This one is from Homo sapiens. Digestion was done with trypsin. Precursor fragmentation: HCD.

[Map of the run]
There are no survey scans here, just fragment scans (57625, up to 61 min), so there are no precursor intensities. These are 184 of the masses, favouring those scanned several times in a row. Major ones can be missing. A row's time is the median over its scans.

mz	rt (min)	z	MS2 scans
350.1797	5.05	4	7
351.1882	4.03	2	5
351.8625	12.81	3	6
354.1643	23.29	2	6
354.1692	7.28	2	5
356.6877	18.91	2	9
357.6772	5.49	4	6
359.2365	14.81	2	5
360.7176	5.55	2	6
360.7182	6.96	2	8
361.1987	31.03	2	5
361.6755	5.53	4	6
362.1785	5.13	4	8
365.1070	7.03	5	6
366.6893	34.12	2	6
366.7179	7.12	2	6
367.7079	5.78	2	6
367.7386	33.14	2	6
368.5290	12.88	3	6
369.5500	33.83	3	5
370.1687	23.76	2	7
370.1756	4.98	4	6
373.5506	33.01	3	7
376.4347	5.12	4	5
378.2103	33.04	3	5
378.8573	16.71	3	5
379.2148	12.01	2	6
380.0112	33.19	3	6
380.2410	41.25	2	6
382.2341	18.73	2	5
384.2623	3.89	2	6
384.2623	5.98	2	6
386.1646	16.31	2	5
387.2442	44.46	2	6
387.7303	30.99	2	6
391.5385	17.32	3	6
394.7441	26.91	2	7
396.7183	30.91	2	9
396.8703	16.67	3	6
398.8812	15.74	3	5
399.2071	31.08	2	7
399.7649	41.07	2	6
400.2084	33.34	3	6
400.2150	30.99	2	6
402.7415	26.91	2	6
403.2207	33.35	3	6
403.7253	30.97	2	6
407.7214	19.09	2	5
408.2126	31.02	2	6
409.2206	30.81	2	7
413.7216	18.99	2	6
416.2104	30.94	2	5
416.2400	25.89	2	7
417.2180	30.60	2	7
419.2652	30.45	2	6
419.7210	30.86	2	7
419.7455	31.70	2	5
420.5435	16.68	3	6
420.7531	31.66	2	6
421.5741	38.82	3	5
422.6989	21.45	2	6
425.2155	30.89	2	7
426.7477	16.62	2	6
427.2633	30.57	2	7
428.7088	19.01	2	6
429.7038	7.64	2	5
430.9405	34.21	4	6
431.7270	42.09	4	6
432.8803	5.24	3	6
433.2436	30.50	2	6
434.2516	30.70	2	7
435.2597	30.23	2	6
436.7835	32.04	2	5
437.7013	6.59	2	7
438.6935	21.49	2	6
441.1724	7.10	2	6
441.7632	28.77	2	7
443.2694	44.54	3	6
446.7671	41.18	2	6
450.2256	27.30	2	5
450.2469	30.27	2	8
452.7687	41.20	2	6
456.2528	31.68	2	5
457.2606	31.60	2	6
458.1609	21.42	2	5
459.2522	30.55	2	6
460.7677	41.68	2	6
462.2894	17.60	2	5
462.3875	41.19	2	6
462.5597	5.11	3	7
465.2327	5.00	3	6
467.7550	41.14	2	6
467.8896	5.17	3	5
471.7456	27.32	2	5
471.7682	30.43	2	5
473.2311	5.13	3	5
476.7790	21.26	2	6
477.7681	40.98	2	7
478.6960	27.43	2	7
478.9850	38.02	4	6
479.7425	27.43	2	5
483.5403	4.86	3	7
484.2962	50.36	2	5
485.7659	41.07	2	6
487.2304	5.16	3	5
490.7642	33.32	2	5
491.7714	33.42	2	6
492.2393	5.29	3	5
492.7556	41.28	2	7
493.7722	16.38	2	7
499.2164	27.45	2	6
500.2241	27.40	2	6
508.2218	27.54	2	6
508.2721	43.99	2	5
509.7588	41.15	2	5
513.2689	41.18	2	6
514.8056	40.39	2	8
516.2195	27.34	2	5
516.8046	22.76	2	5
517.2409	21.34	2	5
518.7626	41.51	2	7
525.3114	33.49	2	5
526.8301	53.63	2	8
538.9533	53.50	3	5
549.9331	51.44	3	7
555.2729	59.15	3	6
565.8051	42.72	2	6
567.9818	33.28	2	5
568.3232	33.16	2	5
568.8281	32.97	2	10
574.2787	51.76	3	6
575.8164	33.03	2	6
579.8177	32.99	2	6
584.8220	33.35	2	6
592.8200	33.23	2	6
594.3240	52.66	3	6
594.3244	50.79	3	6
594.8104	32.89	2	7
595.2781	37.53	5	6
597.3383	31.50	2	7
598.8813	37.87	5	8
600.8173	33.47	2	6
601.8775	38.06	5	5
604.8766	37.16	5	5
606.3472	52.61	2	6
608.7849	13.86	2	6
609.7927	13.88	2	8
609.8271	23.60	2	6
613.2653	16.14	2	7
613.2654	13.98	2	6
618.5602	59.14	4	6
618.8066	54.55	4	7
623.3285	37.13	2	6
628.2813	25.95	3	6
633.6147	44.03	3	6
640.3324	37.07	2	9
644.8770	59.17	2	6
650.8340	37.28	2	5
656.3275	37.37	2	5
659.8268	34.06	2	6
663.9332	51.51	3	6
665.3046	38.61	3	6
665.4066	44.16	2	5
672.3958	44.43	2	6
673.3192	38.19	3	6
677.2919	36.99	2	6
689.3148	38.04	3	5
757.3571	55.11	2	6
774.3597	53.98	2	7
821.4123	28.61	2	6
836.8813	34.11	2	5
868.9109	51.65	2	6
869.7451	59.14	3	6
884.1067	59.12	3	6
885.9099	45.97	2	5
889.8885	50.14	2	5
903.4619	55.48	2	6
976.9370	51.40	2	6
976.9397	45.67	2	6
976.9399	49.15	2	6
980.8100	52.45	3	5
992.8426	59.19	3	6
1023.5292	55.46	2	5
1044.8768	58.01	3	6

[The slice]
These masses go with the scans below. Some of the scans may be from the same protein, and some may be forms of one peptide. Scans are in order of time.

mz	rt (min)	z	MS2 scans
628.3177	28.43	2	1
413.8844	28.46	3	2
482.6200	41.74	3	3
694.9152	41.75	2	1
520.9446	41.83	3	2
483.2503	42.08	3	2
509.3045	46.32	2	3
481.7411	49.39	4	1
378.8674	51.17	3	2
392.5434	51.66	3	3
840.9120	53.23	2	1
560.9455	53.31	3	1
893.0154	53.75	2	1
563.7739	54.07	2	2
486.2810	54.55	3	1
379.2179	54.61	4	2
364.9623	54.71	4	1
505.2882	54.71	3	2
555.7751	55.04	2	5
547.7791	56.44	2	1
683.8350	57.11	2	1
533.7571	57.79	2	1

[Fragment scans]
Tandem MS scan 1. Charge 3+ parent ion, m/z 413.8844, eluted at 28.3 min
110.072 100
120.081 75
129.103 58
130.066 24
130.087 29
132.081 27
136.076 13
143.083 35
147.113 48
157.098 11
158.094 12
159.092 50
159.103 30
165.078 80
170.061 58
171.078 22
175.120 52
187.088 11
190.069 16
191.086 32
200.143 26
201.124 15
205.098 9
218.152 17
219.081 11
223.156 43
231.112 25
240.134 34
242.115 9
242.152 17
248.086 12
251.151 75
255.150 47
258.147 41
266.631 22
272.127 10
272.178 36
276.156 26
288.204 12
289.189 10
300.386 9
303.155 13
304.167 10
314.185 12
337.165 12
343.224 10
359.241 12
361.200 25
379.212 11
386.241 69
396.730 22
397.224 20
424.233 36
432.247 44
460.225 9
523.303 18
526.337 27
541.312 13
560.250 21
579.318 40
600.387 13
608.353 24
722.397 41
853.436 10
Ion assignments: {"147.113": "y1 +K", "218.152": "y2 +A", "289.189": "y3 +A", "386.241": "y4 +P", "523.303": "y5 +H", "722.397": "y7 +AQ", "853.436": "y8 +M", "129.103": "y1-H2O", "130.087": "y1-NH3", "201.124": "y2-NH3", "272.178": "a2", "240.134": "int PAA", "337.165": "int AQH", "110.072": "immonium H", "159.092": "immonium W"}
Proposed sequence: WLSMAQHPAAK, confident

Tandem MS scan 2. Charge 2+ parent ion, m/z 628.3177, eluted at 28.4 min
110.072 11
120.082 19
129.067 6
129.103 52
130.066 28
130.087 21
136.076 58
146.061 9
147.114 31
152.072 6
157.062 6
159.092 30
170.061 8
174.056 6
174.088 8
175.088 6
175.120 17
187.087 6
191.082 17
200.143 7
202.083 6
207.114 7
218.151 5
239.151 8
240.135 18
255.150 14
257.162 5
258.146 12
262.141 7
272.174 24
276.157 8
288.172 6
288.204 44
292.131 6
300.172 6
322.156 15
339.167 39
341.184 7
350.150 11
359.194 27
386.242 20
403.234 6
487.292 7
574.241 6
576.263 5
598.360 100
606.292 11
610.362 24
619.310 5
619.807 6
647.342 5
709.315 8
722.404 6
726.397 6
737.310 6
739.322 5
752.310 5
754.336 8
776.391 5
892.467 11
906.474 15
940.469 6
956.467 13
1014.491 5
Relative to scan 1, this peptide measures about 15.99 Da heavier. Shared peaks include scan 1's y1, y2, y4 and y7.
Ion assignments: {"147.114": "y1 +K", "218.151": "y2 +A", "386.242": "y4 +PA", "722.404": "y7 +AQH", "956.467": "y9 +SM[Oxidation]", "300.172": "b2 +WL", "129.103": "y1-H2O", "130.087": "y1-NH3", "892.467": "y9-CH4SO", "272.174": "a2", "619.310": "precursor-H2O^2", "619.807": "precursor-NH3^2", "110.072": "immonium H", "159.092": "immonium W"}
Proposed sequence: WLSM[Oxidation]AQHPAAK, likely

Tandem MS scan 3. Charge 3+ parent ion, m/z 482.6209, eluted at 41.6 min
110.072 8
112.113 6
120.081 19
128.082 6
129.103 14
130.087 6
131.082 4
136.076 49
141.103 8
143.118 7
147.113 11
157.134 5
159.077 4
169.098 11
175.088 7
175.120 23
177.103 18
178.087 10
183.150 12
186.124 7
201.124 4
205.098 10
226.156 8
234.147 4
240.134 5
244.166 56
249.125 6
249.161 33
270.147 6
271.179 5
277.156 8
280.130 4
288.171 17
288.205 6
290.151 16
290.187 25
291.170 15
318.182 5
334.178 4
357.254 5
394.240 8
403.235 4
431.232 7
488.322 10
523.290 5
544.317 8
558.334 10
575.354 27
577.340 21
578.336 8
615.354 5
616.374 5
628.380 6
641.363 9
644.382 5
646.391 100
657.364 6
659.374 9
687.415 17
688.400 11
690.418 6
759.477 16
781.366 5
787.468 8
Ion assignments: {"147.113": "y1 +K", "244.166": "y2 +P", "357.254": "y3 +I", "577.340": "y5 +GY", "690.418": "y6 +I", "787.468": "y7 +P", "394.240": "y7^2", "644.382": "y11^2", "159.077": "b2 +AS", "558.334": "b5 +TK[Carbamidomethyl]L", "659.374": "b6 +T", "129.103": "y1-H2O", "130.087": "y1-NH3", "226.156": "y2-H2O", "641.363": "b6-H2O", "131.082": "a2", "334.178": "int IGY", "431.232": "int PIGY", "544.317": "int PIGYI", "136.076": "immonium Y"}
Proposed sequence: ASTK[Carbamidomethyl]LTPIGYIPK, likely

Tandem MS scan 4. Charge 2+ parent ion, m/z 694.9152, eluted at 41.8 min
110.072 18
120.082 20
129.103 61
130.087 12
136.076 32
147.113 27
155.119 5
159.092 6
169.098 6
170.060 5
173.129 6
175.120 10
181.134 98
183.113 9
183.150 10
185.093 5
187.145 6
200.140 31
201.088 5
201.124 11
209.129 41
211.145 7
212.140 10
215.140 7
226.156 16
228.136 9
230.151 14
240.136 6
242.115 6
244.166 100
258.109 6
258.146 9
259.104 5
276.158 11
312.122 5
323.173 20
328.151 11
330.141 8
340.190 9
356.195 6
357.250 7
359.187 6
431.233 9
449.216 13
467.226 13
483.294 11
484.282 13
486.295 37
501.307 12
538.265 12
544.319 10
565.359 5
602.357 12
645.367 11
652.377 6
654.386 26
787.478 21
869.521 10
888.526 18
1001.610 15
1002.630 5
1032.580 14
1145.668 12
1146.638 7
Ion assignments: {"147.113": "y1 +K", "244.166": "y2 +P", "357.250": "y3 +I", "787.478": "y7", "888.526": "y8 +T", "1001.610": "y9 +L", "565.359": "y10^2 +K", "501.307": "b5", "602.357": "b6 +T", "869.521": "b9 +PIG", "1032.580": "b10 +Y", "1145.668": "b11 +I", "129.103": "y1-H2O", "130.087": "y1-NH3", "226.156": "y2-H2O", "242.115": "b3-H2O", "483.294": "b5-H2O", "484.282": "b5-NH3", "431.233": "int PIGY", "544.319": "int PIGYI", "136.076": "immonium Y"}
Proposed sequence: ASTKLTPIGYIPK, confident

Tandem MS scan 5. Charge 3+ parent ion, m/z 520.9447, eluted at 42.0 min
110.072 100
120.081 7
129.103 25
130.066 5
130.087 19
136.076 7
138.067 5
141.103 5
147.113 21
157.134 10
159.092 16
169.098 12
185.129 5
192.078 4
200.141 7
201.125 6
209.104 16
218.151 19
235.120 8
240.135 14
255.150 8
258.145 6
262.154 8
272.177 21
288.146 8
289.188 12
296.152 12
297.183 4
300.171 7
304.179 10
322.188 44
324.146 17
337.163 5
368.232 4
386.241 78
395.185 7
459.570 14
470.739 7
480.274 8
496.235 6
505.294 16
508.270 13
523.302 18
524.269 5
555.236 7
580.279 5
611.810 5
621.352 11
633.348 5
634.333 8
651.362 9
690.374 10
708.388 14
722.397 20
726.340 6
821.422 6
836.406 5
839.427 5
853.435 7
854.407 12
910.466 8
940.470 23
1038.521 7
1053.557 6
Relative to scan 1, the neutral mass is about 321.18 Da heavier. Shared peaks include that scan's y1, y2, y3, y4, y5, y7 and y8.
Ion assignments: {"147.113": "y1 +K", "218.151": "y2 +A", "289.188": "y3 +A", "386.241": "y4 +P", "523.302": "y5 +H", "262.154": "y5^2", "651.362": "y6 +Q", "722.397": "y7 +A", "853.435": "y8 +M", "940.470": "y9 +S", "470.739": "y9^2", "1053.557": "y10 +L", "459.570": "y12^3 +HW", "185.129": "b2 +LA", "322.188": "b3 +H", "508.270": "b4 +W", "621.352": "b5 +L", "708.388": "b6 +S", "839.427": "b7 +M", "910.466": "b8 +A", "1038.521": "b9 +Q", "129.103": "y1-H2O", "130.087": "y1-NH3", "200.141": "y2-H2O", "201.125": "y2-NH3", "368.232": "y4-H2O", "634.333": "y6-NH3", "836.406": "y8-NH3", "611.810": "y11-NH3^2", "304.179": "b3-H2O", "690.374": "b6-H2O", "821.422": "b7-H2O", "157.134": "a2", "480.274": "a4", "141.103": "int PA-CO", "169.098": "int PA", "209.104": "int AH", "235.120": "int HP", "240.135": "int PAA", "272.177": "int WL-CO", "296.152": "int HW-CO", "300.171": "int WL", "324.146": "int HW", "337.163": "int AQH", "395.185": "int AHW", "110.072": "immonium H", "159.092": "immonium W"}
Proposed sequence: LAHWLSMAQHPAAK, confident

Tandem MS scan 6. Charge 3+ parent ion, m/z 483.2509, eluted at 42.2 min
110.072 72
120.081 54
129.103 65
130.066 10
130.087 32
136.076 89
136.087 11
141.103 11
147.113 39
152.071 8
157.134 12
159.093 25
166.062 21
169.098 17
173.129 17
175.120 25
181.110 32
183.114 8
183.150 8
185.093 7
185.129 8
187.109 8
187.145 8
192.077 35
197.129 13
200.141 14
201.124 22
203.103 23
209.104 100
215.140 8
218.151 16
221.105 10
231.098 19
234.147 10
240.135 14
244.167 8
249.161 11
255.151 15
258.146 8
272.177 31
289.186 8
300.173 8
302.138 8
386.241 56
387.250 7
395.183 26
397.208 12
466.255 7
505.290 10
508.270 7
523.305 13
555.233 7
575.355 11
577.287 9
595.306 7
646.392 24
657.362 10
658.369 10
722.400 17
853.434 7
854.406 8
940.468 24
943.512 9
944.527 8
Against scan 5, this peptide measures about 113.08 Da lighter. The peaks in common include that scan's y1, y2, y3, y4, y5, y7, y8 and y9. Moved by the same mass: scan 5's b3 to 209.104 (b2 here), b4 to 395.183 (b3 here), b5 to 508.270 (b4 here), b6 to 595.306 (b5 here).
Ion assignments: {"147.113": "y1 +K", "218.151": "y2 +A", "289.186": "y3 +A", "386.241": "y4 +P", "523.305": "y5 +H", "722.400": "y7 +AQ", "853.434": "y8 +M", "940.468": "y9 +S", "209.104": "b2 +AH", "395.183": "b3 +W", "508.270": "b4 +L", "595.306": "b5 +S", "129.103": "y1-H2O", "130.087": "y1-NH3", "200.141": "y2-H2O", "201.124": "y2-NH3", "577.287": "b5-H2O", "181.110": "a2", "141.103": "int PA-CO", "169.098": "int PA", "240.135": "int PAA", "272.177": "int WL-CO", "300.173": "int WL", "110.072": "immonium H", "159.093": "immonium W"}
Proposed sequence: AHWLSMAQHPAAK, confident

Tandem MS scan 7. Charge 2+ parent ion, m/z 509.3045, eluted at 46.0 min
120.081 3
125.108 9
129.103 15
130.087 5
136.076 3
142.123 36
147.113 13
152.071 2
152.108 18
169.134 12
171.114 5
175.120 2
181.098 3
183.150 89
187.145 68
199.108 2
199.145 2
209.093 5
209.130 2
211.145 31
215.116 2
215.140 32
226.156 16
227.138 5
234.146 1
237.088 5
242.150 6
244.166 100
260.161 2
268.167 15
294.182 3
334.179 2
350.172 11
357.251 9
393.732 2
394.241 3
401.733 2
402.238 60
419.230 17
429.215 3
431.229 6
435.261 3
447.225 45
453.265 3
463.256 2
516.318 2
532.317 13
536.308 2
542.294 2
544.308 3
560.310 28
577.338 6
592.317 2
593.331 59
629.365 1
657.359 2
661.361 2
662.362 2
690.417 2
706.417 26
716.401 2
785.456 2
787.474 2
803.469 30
Ion assignments: nothing assigned
Proposed sequence: none found

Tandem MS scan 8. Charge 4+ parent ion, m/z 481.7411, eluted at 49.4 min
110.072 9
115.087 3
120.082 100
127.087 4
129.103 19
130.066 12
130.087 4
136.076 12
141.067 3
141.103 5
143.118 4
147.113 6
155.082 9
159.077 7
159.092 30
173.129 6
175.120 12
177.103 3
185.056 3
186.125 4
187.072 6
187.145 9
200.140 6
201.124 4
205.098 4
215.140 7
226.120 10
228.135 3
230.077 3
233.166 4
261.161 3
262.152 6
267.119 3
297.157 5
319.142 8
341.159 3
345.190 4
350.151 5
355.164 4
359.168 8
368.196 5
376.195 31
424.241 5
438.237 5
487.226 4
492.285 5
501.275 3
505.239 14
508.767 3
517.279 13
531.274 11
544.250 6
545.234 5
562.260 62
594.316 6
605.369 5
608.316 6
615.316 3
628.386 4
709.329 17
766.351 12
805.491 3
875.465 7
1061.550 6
Ion assignments: {"175.120": "y1 +R", "262.152": "y2 +S", "376.195": "y3 +N", "505.239": "y4 +E", "562.260": "y5 +G", "709.329": "y6 +F", "355.164": "y6^2", "766.351": "y7 +G", "615.316": "b5", "875.465": "b7 +FL", "438.237": "b7^2", "1061.550": "b8 +W", "531.274": "b8^2", "608.316": "b10^2 +PG", "359.168": "y3-NH3", "487.226": "y4-H2O", "544.250": "y5-H2O", "545.234": "y5-NH3", "226.120": "b2-H2O", "127.087": "int PG-CO", "155.082": "int PG", "159.077": "int EG-CO", "177.103": "int GF-CO", "187.072": "int EG", "205.098": "int GF", "233.166": "int FL-CO", "261.161": "int FL", "341.159": "int WPG", "120.082": "immonium F", "159.092": "immonium W"}
Proposed sequence: DKEGK[Carbamidomethyl]FLWPGFGENSR, unlikely; alternatively DK[Carbamidomethyl]EGKFLWPGFGENSR, unlikely; alternatively [Carbamidomethyl]-DKEGKFLWPGFGENSR, unlikely
Too few site-determining ions to place the modification firmly.

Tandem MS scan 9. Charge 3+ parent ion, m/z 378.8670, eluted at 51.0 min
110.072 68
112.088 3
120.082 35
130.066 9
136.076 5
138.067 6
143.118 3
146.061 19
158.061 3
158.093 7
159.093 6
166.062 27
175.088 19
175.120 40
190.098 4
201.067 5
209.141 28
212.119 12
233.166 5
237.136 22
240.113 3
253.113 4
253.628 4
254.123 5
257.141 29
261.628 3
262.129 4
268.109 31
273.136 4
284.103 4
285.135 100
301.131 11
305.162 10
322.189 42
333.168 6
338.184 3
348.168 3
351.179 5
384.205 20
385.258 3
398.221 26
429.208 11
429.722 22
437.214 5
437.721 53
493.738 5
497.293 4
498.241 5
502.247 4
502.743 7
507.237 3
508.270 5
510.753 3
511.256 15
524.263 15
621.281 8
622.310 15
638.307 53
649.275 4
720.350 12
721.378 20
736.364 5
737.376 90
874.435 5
Ion assignments: nothing assigned
Proposed sequence: unidentified

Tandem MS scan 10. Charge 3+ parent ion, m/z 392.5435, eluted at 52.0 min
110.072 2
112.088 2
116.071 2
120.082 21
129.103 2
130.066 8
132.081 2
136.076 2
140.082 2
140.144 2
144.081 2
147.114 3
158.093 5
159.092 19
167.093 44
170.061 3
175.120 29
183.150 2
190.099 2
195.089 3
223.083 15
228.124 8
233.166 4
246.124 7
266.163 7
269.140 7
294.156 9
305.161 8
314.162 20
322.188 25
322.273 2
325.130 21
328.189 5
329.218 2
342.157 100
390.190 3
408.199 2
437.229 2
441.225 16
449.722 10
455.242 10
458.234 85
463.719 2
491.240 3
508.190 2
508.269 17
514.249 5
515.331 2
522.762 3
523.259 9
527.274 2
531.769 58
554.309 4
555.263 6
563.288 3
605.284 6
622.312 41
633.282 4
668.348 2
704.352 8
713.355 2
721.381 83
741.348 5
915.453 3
Ion assignments: {"175.120": "y1 +R", "322.188": "y2 +F", "508.269": "y3 +W", "622.312": "y4 +N", "721.381": "y5 +V", "915.453": "y6 +H[Carbamidomethyl]", "458.234": "y6^2", "531.769": "y7^2 +F", "455.242": "b3 +IFH[Carbamidomethyl]", "228.124": "b3^2", "554.309": "b4 +V", "668.348": "b5 +N", "158.093": "y1-NH3", "305.161": "y2-NH3", "491.240": "y3-NH3", "246.124": "y3-NH3^2", "605.284": "y4-NH3", "704.352": "y5-NH3", "449.722": "y6-NH3^2", "523.259": "y7-NH3^2", "437.229": "b3-H2O", "233.166": "a2", "266.163": "int H[Carbamidomethyl]V-CO", "294.156": "int H[Carbamidomethyl]V", "314.162": "int FH[Carbamidomethyl]-CO", "342.157": "int FH[Carbamidomethyl]", "408.199": "int H[Carbamidomethyl]VN", "441.225": "int FH[Carbamidomethyl]V", "110.072": "immonium H", "112.088": "immonium R-NH3", "120.082": "immonium F", "159.092": "immonium W"}
Proposed sequence: IFH[Carbamidomethyl]VNWFR, probable

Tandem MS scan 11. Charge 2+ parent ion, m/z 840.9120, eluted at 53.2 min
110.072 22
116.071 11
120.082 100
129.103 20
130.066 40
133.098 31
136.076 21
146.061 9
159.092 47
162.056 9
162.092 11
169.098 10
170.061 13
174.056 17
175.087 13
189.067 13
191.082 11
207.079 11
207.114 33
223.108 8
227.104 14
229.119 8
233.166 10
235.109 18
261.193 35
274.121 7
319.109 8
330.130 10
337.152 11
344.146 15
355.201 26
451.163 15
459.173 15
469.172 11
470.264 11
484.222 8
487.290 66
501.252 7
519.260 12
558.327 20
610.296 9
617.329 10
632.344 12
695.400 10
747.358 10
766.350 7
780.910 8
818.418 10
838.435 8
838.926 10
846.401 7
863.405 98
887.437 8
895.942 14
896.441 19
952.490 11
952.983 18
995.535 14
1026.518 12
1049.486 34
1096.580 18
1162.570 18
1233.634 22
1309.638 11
Ion assignments: {"766.350": "y7", "863.405": "y8 +P", "1049.486": "y9 +W", "1162.570": "y10 +L", "1309.638": "y11 +F", "519.260": "b4", "632.344": "b5 +L", "818.418": "b6 +W", "501.252": "b4-H2O", "120.082": "immonium F", "159.092": "immonium W"}
Proposed sequence: EGK[Carbamidomethyl]FLWPGFGENSR, unlikely

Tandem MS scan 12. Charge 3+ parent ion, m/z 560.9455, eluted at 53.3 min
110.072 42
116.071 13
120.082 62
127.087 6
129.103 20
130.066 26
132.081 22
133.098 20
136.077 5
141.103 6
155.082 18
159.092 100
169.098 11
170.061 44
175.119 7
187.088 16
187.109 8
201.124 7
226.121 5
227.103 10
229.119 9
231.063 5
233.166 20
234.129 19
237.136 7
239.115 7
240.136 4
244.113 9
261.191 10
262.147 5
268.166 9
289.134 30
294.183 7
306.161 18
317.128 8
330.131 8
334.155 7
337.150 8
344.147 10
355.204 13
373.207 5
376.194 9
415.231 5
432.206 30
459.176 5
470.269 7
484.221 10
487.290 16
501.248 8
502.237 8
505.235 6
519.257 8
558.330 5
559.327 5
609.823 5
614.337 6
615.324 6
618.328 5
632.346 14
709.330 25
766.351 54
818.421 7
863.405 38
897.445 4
Ion assignments: {"175.119": "y1 +R", "262.147": "y2 +S", "376.194": "y3 +N", "505.235": "y4 +E", "709.330": "y6 +FG", "766.351": "y7 +G", "863.405": "y8 +P", "432.206": "y8^2", "519.257": "b4", "632.346": "b5 +L", "818.421": "b6 +W", "244.113": "y4-H2O^2", "501.248": "b4-H2O", "502.237": "b4-NH3", "614.337": "b5-H2O", "615.324": "b5-NH3", "127.087": "int PG-CO", "155.082": "int PG", "120.082": "immonium F", "159.092": "immonium W"}
Proposed sequence: EGK[Carbamidomethyl]FLWPGFGENSR, possible; alternatively [Carbamidomethyl]-EGKFLWPGFGENSR, unlikely; alternatively E[Carbamidomethyl]GKFLWPGFGENSR, unlikely
Too few site-determining ions to place the modification firmly.

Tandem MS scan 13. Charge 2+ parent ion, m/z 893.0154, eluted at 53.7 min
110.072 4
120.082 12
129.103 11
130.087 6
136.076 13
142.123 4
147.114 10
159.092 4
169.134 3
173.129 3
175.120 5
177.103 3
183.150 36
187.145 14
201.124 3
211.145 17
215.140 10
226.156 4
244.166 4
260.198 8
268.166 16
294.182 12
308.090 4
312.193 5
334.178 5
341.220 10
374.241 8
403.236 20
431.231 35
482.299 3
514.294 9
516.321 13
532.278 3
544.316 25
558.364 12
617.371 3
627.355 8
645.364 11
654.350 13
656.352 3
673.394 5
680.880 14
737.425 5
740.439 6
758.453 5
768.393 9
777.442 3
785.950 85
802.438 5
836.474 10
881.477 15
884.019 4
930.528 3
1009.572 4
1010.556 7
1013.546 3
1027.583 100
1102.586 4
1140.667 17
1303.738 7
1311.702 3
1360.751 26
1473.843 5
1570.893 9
Ion assignments: {"147.114": "y1 +K", "260.198": "y2 +L", "374.241": "y3 +N", "558.364": "y5 +AL", "673.394": "y6 +D", "802.438": "y7 +E", "930.528": "y8 +K", "1027.583": "y9 +P", "514.294": "y9^2", "1140.667": "y10 +I", "1303.738": "y11 +Y", "1360.751": "y12 +G", "680.880": "y12^2", "1473.843": "y13 +I", "737.425": "y13^2", "1570.893": "y14 +P", "785.950": "y14^2", "836.474": "y15^2 +T", "215.140": "b2 +LT", "312.193": "b3 +P", "482.299": "b5 +IG", "645.364": "b6 +Y", "758.453": "b7 +I", "129.103": "y1-H2O", "130.087": "y1-NH3", "1009.572": "y9-H2O", "1010.556": "y9-NH3", "777.442": "y14-NH3^2", "294.182": "b3-H2O", "627.355": "b6-H2O", "740.439": "b7-H2O", "187.145": "a2", "617.371": "a6", "884.019": "precursor-H2O^2", "183.150": "int PI-CO", "211.145": "int PI", "226.156": "int PK", "268.166": "int PIG", "334.178": "int IGY", "341.220": "int LNL", "431.231": "int PIGY", "544.316": "int PIGYI", "654.350": "int PKEDAL", "136.076": "immonium Y"}
Proposed sequence: LTPIGYIPKEDALNLK, confident

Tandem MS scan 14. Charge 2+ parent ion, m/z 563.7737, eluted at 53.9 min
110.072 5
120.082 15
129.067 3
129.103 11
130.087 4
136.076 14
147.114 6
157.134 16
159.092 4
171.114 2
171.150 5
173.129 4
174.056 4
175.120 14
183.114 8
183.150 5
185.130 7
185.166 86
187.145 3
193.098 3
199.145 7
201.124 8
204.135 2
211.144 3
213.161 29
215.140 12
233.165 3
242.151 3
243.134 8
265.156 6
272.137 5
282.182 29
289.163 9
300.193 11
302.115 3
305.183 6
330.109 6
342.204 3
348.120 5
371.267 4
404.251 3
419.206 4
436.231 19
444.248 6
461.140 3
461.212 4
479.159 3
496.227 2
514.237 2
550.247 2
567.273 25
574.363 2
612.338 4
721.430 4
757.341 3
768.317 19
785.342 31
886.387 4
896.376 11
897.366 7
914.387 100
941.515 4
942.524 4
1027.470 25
Ion assignments: {"175.120": "y1 +R", "289.163": "y2 +N", "436.231": "y3 +F", "567.273": "y4 +M", "785.342": "y5 +W[Dioxidation]", "914.387": "y6 +E", "1027.470": "y7 +L", "514.237": "y7^2", "213.161": "b2 +VL", "342.204": "b3 +E", "272.137": "y2-NH3", "419.206": "y3-NH3", "550.247": "y4-NH3", "768.317": "y5-NH3", "896.376": "y6-H2O", "897.366": "y6-NH3", "185.166": "a2", "215.140": "int LE-CO", "243.134": "int LE", "330.109": "int EW[Dioxidation]-H2O", "348.120": "int EW[Dioxidation]", "479.159": "int EW[Dioxidation]M", "120.082": "immonium F", "159.092": "immonium W"}
Proposed sequence: VLEW[Dioxidation]MFNR, probable

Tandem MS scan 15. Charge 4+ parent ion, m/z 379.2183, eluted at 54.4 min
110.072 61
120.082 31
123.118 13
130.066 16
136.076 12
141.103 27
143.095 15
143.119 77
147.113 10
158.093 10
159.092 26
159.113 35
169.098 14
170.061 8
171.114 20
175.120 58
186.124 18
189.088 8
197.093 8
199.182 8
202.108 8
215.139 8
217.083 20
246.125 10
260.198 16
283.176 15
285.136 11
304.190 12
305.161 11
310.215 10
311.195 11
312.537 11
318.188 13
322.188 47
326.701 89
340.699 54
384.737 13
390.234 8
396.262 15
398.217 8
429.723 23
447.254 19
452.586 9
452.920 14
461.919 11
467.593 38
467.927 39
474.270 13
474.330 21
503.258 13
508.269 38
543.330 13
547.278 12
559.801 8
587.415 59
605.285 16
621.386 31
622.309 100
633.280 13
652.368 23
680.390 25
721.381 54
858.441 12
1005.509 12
Ion assignments: {"175.120": "y1 +R", "322.188": "y2 +F", "508.269": "y3 +W", "622.309": "y4 +N", "721.381": "y5 +V", "858.441": "y6 +H", "429.723": "y6^2", "1005.509": "y7 +F", "503.258": "y7^2", "559.801": "y8^2 +I", "467.593": "y10^3 +PK[Carbamidomethyl]", "396.262": "b3 +LPK[Carbamidomethyl]", "447.254": "b10^3", "158.093": "y1-NH3", "305.161": "y2-NH3", "246.125": "y3-NH3^2", "605.285": "y4-NH3", "283.176": "int PK[Carbamidomethyl]", "285.136": "int FH", "543.330": "int PK[Carbamidomethyl]IF", "680.390": "int PK[Carbamidomethyl]IFH", "110.072": "immonium H", "120.082": "immonium F", "159.092": "immonium W", "467.927": "y10^3 iso1"}
Proposed sequence: LPK[Carbamidomethyl]IFHVNWFR, possible; alternatively [Carbamidomethyl]-LPKIFHVNWFR, unlikely
Too few site-determining ions to place the modification firmly.

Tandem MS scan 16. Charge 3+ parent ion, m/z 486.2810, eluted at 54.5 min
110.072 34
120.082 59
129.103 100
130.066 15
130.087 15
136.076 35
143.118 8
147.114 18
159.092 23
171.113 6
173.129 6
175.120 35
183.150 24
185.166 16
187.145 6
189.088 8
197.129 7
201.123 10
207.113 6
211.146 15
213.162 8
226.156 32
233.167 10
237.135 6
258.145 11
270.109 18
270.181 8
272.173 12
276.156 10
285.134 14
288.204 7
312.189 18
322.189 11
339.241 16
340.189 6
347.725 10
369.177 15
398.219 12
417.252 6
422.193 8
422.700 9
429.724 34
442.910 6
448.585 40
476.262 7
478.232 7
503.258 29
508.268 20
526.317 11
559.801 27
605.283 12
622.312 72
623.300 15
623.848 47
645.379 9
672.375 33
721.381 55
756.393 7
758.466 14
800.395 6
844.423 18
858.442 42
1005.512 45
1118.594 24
Compared with scan 10, the neutral mass is about 281.21 Da heavier. The peaks in common include that scan's y1, y2, y3, y4 and y5. Shifted by that mass, divided by the ion's charge: scan 10's y7^2 to 672.375 (y10^2 here).
Ion assignments: {"175.120": "y1 +R", "322.189": "y2 +F", "508.268": "y3 +W", "622.312": "y4 +N", "721.381": "y5 +V", "858.442": "y6 +H", "429.724": "y6^2", "1005.512": "y7 +F", "503.258": "y7^2", "1118.594": "y8 +I", "559.801": "y8^2", "623.848": "y9^2 +K", "672.375": "y10^2 +P", "448.585": "y10^3", "211.146": "b2 +LP", "339.241": "b3 +K", "605.283": "y4-NH3", "183.150": "a2", "226.156": "int PK", "237.135": "int HV", "285.134": "int FH", "398.219": "int IFH", "526.317": "int KIFH", "110.072": "immonium H", "120.082": "immonium F", "159.092": "immonium W"}
Proposed sequence: LPKIFHVNWFR, confident

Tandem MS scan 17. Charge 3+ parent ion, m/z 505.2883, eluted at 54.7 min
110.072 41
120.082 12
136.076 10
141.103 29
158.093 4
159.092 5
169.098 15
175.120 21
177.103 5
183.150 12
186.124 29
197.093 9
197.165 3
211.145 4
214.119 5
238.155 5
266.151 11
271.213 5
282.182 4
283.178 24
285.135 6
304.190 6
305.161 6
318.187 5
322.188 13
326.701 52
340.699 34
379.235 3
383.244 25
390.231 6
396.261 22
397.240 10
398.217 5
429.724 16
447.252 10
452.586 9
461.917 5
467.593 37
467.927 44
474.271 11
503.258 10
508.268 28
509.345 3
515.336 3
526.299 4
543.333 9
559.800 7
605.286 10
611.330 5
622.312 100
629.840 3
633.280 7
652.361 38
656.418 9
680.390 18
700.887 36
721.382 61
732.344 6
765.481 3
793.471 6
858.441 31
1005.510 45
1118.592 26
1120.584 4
Relative to scan 16, the neutral mass is about 57.02 Da heavier. The peaks in common include scan 16's y4, y5, y6, y6^2, y7, y7^2, y8 and y8^2. Moved by the same mass, divided by the ion's charge: that scan's b3 to 396.261, y9^2 to 652.361, y10^2 to 700.887, y10^3 to 467.593.
Ion assignments: {"175.120": "y1 +R", "322.188": "y2 +F", "508.268": "y3 +W", "622.312": "y4 +N", "721.382": "y5 +V", "858.441": "y6 +H", "429.724": "y6^2", "1005.510": "y7 +F", "503.258": "y7^2", "1118.592": "y8 +I", "559.800": "y8^2", "652.361": "y9^2 +K[Carbamidomethyl]", "700.887": "y10^2 +P", "467.593": "y10^3", "211.145": "b2 +LP", "396.261": "b3 +K[Carbamidomethyl]", "509.345": "b4 +I", "656.418": "b5 +F", "793.471": "b6 +H", "397.240": "b6^2", "158.093": "y1-NH3", "305.161": "y2-NH3", "605.286": "y4-NH3", "379.235": "b3-NH3", "183.150": "a2", "765.481": "a6", "186.124": "int VN-CO", "214.119": "int VN", "283.178": "int PK[Carbamidomethyl]", "285.135": "int FH", "398.217": "int IFH", "543.333": "int PK[Carbamidomethyl]IF", "680.390": "int PK[Carbamidomethyl]IFH", "110.072": "immonium H", "120.082": "immonium F", "159.092": "immonium W", "467.927": "y10^3 iso1"}
Proposed sequence: LPK[Carbamidomethyl]IFHVNWFR, probable

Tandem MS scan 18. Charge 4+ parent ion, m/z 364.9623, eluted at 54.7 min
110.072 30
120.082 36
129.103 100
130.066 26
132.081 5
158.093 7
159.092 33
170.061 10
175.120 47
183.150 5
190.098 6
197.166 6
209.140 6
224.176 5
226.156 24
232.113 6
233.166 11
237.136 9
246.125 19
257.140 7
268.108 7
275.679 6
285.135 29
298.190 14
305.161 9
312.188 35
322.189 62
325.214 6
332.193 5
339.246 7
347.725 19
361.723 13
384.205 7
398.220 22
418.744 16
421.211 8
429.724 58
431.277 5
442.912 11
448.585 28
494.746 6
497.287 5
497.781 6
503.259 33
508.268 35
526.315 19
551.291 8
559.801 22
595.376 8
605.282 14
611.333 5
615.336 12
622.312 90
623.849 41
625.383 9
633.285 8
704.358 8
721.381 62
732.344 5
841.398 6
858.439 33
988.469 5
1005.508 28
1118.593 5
The same neutral mass as scan 16, at another charge and at about the same time. Shared peaks include that scan's y6, y6^2, y7, y7^2, y8, y8^2, y9^2 and y10^3.
Ion assignments: {"175.120": "y1 +R", "322.189": "y2 +F", "508.268": "y3 +W", "622.312": "y4 +N", "721.381": "y5 +V", "858.439": "y6 +H", "429.724": "y6^2", "1005.508": "y7 +F", "503.259": "y7^2", "1118.593": "y8 +I", "559.801": "y8^2", "623.849": "y9^2 +K", "448.585": "y10^3 +P", "158.093": "y1-NH3", "305.161": "y2-NH3", "246.125": "y3-NH3^2", "605.282": "y4-NH3", "704.358": "y5-NH3", "421.211": "y6-NH3^2", "494.746": "y7-NH3^2", "551.291": "y8-NH3^2", "615.336": "y9-NH3^2", "183.150": "a2", "209.140": "int HV-CO", "226.156": "int PK", "237.136": "int HV", "257.140": "int FH-CO", "285.135": "int FH", "384.205": "int FHV", "398.220": "int IFH", "497.287": "int IFHV", "526.315": "int KIFH", "110.072": "immonium H", "120.082": "immonium F", "159.092": "immonium W"}
Proposed sequence: LPKIFHVNWFR, confident

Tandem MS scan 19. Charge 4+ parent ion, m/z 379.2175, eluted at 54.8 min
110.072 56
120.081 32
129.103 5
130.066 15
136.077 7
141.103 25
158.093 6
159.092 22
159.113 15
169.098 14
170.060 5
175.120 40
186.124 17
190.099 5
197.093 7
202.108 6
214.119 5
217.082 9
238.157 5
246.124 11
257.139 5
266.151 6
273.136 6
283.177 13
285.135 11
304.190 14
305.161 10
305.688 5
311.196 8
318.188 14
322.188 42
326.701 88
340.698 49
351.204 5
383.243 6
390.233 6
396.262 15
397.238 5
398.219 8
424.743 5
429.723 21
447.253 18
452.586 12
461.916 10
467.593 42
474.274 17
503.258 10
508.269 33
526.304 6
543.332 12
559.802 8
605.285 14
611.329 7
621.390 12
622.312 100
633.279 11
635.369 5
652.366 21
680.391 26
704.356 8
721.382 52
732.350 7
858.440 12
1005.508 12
Same neutral mass as scan 17, in a different charge state and at about the same time. The peaks in common include scan 17's y4, y5, y6, y6^2, y7, y7^2, y8^2 and y10^3.
Ion assignments: {"175.120": "y1 +R", "322.188": "y2 +F", "508.269": "y3 +W", "622.312": "y4 +N", "721.382": "y5 +V", "858.440": "y6 +H", "429.723": "y6^2", "1005.508": "y7 +F", "503.258": "y7^2", "559.802": "y8^2 +I", "467.593": "y10^3 +PK[Carbamidomethyl]", "396.262": "b3 +LPK[Carbamidomethyl]", "397.238": "b6^2 +IFH", "447.253": "b10^3", "158.093": "y1-NH3", "305.161": "y2-NH3", "246.124": "y3-NH3^2", "605.285": "y4-NH3", "704.356": "y5-NH3", "186.124": "int VN-CO", "214.119": "int VN", "257.139": "int FH-CO", "283.177": "int PK[Carbamidomethyl]", "285.135": "int FH", "398.219": "int IFH", "543.332": "int PK[Carbamidomethyl]IF", "680.391": "int PK[Carbamidomethyl]IFH", "110.072": "immonium H", "120.081": "immonium F", "159.092": "immonium W"}
Proposed sequence: LPK[Carbamidomethyl]IFHVNWFR, possible; alternatively [Carbamidomethyl]-LPKIFHVNWFR, unlikely
Too few site-determining ions to place the modification firmly.

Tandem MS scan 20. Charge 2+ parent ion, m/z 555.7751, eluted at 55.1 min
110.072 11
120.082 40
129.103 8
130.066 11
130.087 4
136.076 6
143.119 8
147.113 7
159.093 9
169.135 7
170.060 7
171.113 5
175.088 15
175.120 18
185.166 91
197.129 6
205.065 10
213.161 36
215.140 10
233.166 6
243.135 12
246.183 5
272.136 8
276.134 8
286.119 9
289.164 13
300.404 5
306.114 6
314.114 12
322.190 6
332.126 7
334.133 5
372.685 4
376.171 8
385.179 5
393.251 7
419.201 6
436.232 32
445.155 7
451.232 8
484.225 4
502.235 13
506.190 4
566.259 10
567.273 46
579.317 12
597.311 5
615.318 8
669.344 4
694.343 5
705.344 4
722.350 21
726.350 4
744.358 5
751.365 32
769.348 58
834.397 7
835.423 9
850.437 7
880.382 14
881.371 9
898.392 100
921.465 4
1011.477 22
Compared with scan 14, the neutral mass is about 16.00 Da lighter. The peaks in common include that scan's b2, y1, y2, y3 and y4. Shifted by that mass: scan 14's y5 to 769.348, y6 to 898.392, y7 to 1011.477.
Ion assignments: {"175.120": "y1 +R", "289.164": "y2 +N", "436.232": "y3 +F", "567.273": "y4 +M", "769.348": "y5 +W[Oxidation]", "385.179": "y5^2", "898.392": "y6 +E", "1011.477": "y7 +L", "213.161": "b2 +VL", "272.136": "y2-NH3", "419.201": "y3-NH3", "880.382": "y6-H2O", "881.371": "y6-NH3", "185.166": "a2", "215.140": "int LE-CO", "243.135": "int LE", "314.114": "int EW[Oxidation]-H2O", "332.126": "int EW[Oxidation]", "120.082": "immonium F", "159.093": "immonium W"}
Proposed sequence: VLEW[Oxidation]MFNR, probable

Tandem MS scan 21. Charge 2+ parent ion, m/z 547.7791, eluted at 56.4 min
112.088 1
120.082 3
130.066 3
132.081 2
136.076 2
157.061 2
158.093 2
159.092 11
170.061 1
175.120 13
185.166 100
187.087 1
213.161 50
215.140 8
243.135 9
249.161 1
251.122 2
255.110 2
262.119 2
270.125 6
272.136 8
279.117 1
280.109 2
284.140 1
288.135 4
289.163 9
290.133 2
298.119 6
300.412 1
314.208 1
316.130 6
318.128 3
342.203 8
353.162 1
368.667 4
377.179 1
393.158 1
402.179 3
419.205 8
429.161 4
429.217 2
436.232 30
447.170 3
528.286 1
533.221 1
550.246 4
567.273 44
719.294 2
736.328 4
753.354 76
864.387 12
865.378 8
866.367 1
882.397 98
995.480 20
Compared with scan 20, this peptide measures about 15.99 Da lighter. Recurring here: scan 20's b2, y1, y2, y3 and y4. Shifted by that mass, divided by the ion's charge: that scan's y5 to 753.354, y5^2 to 377.179, y6 to 882.397, y7 to 995.480.
Ion assignments: {"175.120": "y1 +R", "289.163": "y2 +N", "436.232": "y3 +F", "567.273": "y4 +M", "284.140": "y4^2", "753.354": "y5 +W", "377.179": "y5^2", "882.397": "y6 +E", "995.480": "y7 +L", "213.161": "b2 +VL", "342.203": "b3 +E", "528.286": "b4 +W", "158.093": "y1-NH3", "272.136": "y2-NH3", "419.205": "y3-NH3", "550.246": "y4-NH3", "736.328": "y5-NH3", "368.667": "y5-NH3^2", "864.387": "y6-H2O", "865.378": "y6-NH3", "185.166": "a2", "314.208": "a3", "215.140": "int LE-CO", "243.135": "int LE", "251.122": "int MF-CO", "262.119": "int FN", "279.117": "int MF", "288.135": "int EW-CO", "290.133": "int WM-CO", "298.119": "int EW-H2O", "316.130": "int EW", "318.128": "int WM", "393.158": "int MFN", "429.161": "int EWM-H2O", "429.217": "int LEW", "447.170": "int EWM", "112.088": "immonium R-NH3", "120.082": "immonium F", "159.092": "immonium W"}
Proposed sequence: VLEWMFNR, confident

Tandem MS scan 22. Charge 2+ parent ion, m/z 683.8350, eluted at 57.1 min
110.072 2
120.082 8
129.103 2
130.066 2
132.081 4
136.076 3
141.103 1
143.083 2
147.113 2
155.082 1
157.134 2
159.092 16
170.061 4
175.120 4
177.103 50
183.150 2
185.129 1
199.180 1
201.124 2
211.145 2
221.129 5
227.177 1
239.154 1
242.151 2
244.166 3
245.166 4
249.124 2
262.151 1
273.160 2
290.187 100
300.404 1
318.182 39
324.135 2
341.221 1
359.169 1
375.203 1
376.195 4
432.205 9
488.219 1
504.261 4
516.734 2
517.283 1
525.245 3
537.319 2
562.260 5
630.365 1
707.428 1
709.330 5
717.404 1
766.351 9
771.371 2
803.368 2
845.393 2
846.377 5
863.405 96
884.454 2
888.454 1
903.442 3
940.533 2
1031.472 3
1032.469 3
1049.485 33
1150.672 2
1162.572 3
Ion assignments: {"175.120": "y1 +R", "262.151": "y2 +S", "376.195": "y3 +N", "562.260": "y5 +GE", "709.330": "y6 +F", "766.351": "y7 +G", "863.405": "y8 +P", "432.205": "y8^2", "1049.485": "y9 +W", "525.245": "y9^2", "1162.572": "y10 +L", "318.182": "b2 +[Carbamidomethyl]-FL", "504.261": "b3 +W", "359.169": "y3-NH3", "845.393": "y8-H2O", "846.377": "y8-NH3", "1031.472": "y9-H2O", "516.734": "y9-NH3^2", "177.103": "a1", "290.187": "a2", "155.082": "int PG", "488.219": "int PGFGE", "120.082": "immonium F", "159.092": "immonium W", "1032.469": "y9-H2O iso1"}
Proposed sequence: [Carbamidomethyl]-FLWPGFGENSR, probable

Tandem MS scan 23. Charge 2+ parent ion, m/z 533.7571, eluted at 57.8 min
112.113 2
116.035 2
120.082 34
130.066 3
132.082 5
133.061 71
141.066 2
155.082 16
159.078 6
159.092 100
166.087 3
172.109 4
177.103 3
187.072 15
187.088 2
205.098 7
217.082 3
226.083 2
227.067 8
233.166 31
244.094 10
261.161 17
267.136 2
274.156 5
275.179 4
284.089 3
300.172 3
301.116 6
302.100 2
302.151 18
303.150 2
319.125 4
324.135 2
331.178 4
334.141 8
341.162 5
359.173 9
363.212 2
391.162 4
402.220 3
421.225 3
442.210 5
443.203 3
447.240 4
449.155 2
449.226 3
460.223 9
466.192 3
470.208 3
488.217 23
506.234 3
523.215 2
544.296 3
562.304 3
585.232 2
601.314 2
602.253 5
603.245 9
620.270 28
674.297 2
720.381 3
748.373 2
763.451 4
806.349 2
Ion assignments: {"133.061": "y1 +N", "319.125": "y3 +GE", "466.192": "y4 +F", "523.215": "y5 +G", "620.270": "y6 +P", "806.349": "y7 +W", "261.161": "b2 +FL", "447.240": "b3 +W", "544.296": "b4 +P", "601.314": "b5 +G", "748.373": "b6 +F", "116.035": "y1-NH3", "244.094": "y2-H2O", "301.116": "y3-H2O", "302.100": "y3-NH3", "602.253": "y6-H2O", "603.245": "y6-NH3", "233.166": "a2", "155.082": "int PG", "159.078": "int GE-CO", "177.103": "int GF-CO", "187.072": "int GE", "205.098": "int GF", "300.172": "int LW", "302.151": "int PGF", "334.141": "int FGE", "341.162": "int WPG", "359.173": "int PGFG", "391.162": "int GFGE", "488.217": "int PGFGE", "120.082": "immonium F", "159.092": "immonium W"}
Proposed sequence: FLWPGFGEN, confident

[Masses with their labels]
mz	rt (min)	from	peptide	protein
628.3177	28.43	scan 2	WLSM[Oxidation]AQHPAAK (uncertain)	PCK1, if the peptide is right
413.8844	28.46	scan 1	WLSMAQHPAAK	PCK1
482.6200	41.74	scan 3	ASTK[Carbamidomethyl]LTPIGYIPK (uncertain)	PCK1, if the peptide is right
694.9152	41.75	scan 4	ASTKLTPIGYIPK	PCK1
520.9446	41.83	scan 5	LAHWLSMAQHPAAK	PCK1
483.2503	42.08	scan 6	AHWLSMAQHPAAK	PCK1
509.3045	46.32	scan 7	unlabelled	-
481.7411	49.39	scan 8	DKEGK[Carbamidomethyl]FLWPGFGENSR (only a guess)	PCK1, if the peptide is right
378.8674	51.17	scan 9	unlabelled	-
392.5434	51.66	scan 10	IFH[Carbamidomethyl]VNWFR	PCK1 (or a close relative)
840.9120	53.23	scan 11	EGK[Carbamidomethyl]FLWPGFGENSR (only a guess)	PCK1, if the peptide is right
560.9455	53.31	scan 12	EGK[Carbamidomethyl]FLWPGFGENSR (only a guess)	PCK1, if the peptide is right
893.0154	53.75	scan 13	LTPIGYIPKEDALNLK	PCK1
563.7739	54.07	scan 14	VLEW[Dioxidation]MFNR	PCK1
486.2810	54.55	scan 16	LPKIFHVNWFR	PCK1
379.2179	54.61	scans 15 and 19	LPK[Carbamidomethyl]IFHVNWFR (uncertain)	PCK1, if the peptide is right
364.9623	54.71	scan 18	LPKIFHVNWFR	PCK1
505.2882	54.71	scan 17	LPK[Carbamidomethyl]IFHVNWFR	PCK1
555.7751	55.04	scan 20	VLEW[Oxidation]MFNR	PCK1
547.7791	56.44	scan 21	VLEWMFNR	PCK1
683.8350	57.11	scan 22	[Carbamidomethyl]-FLWPGFGENSR	PCK1
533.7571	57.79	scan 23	FLWPGFGEN	PCK1 (or a close relative)

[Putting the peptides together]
- Scans 1, 4, 5, 6, 10, 13, 14, 16, 17, 18, 20, 21, 22 and 23: 10 peptides of Phosphoenolpyruvate carboxykinase, cytosolic [GTP] (PCK1, P35558). These scans cover residues 494-518, 525-543 and 548-567 of its 622 residues. 2 of the peptides could also come from a close relative. Scans 2, 3, 8, 11, 12, 15 and 19 may belong here too.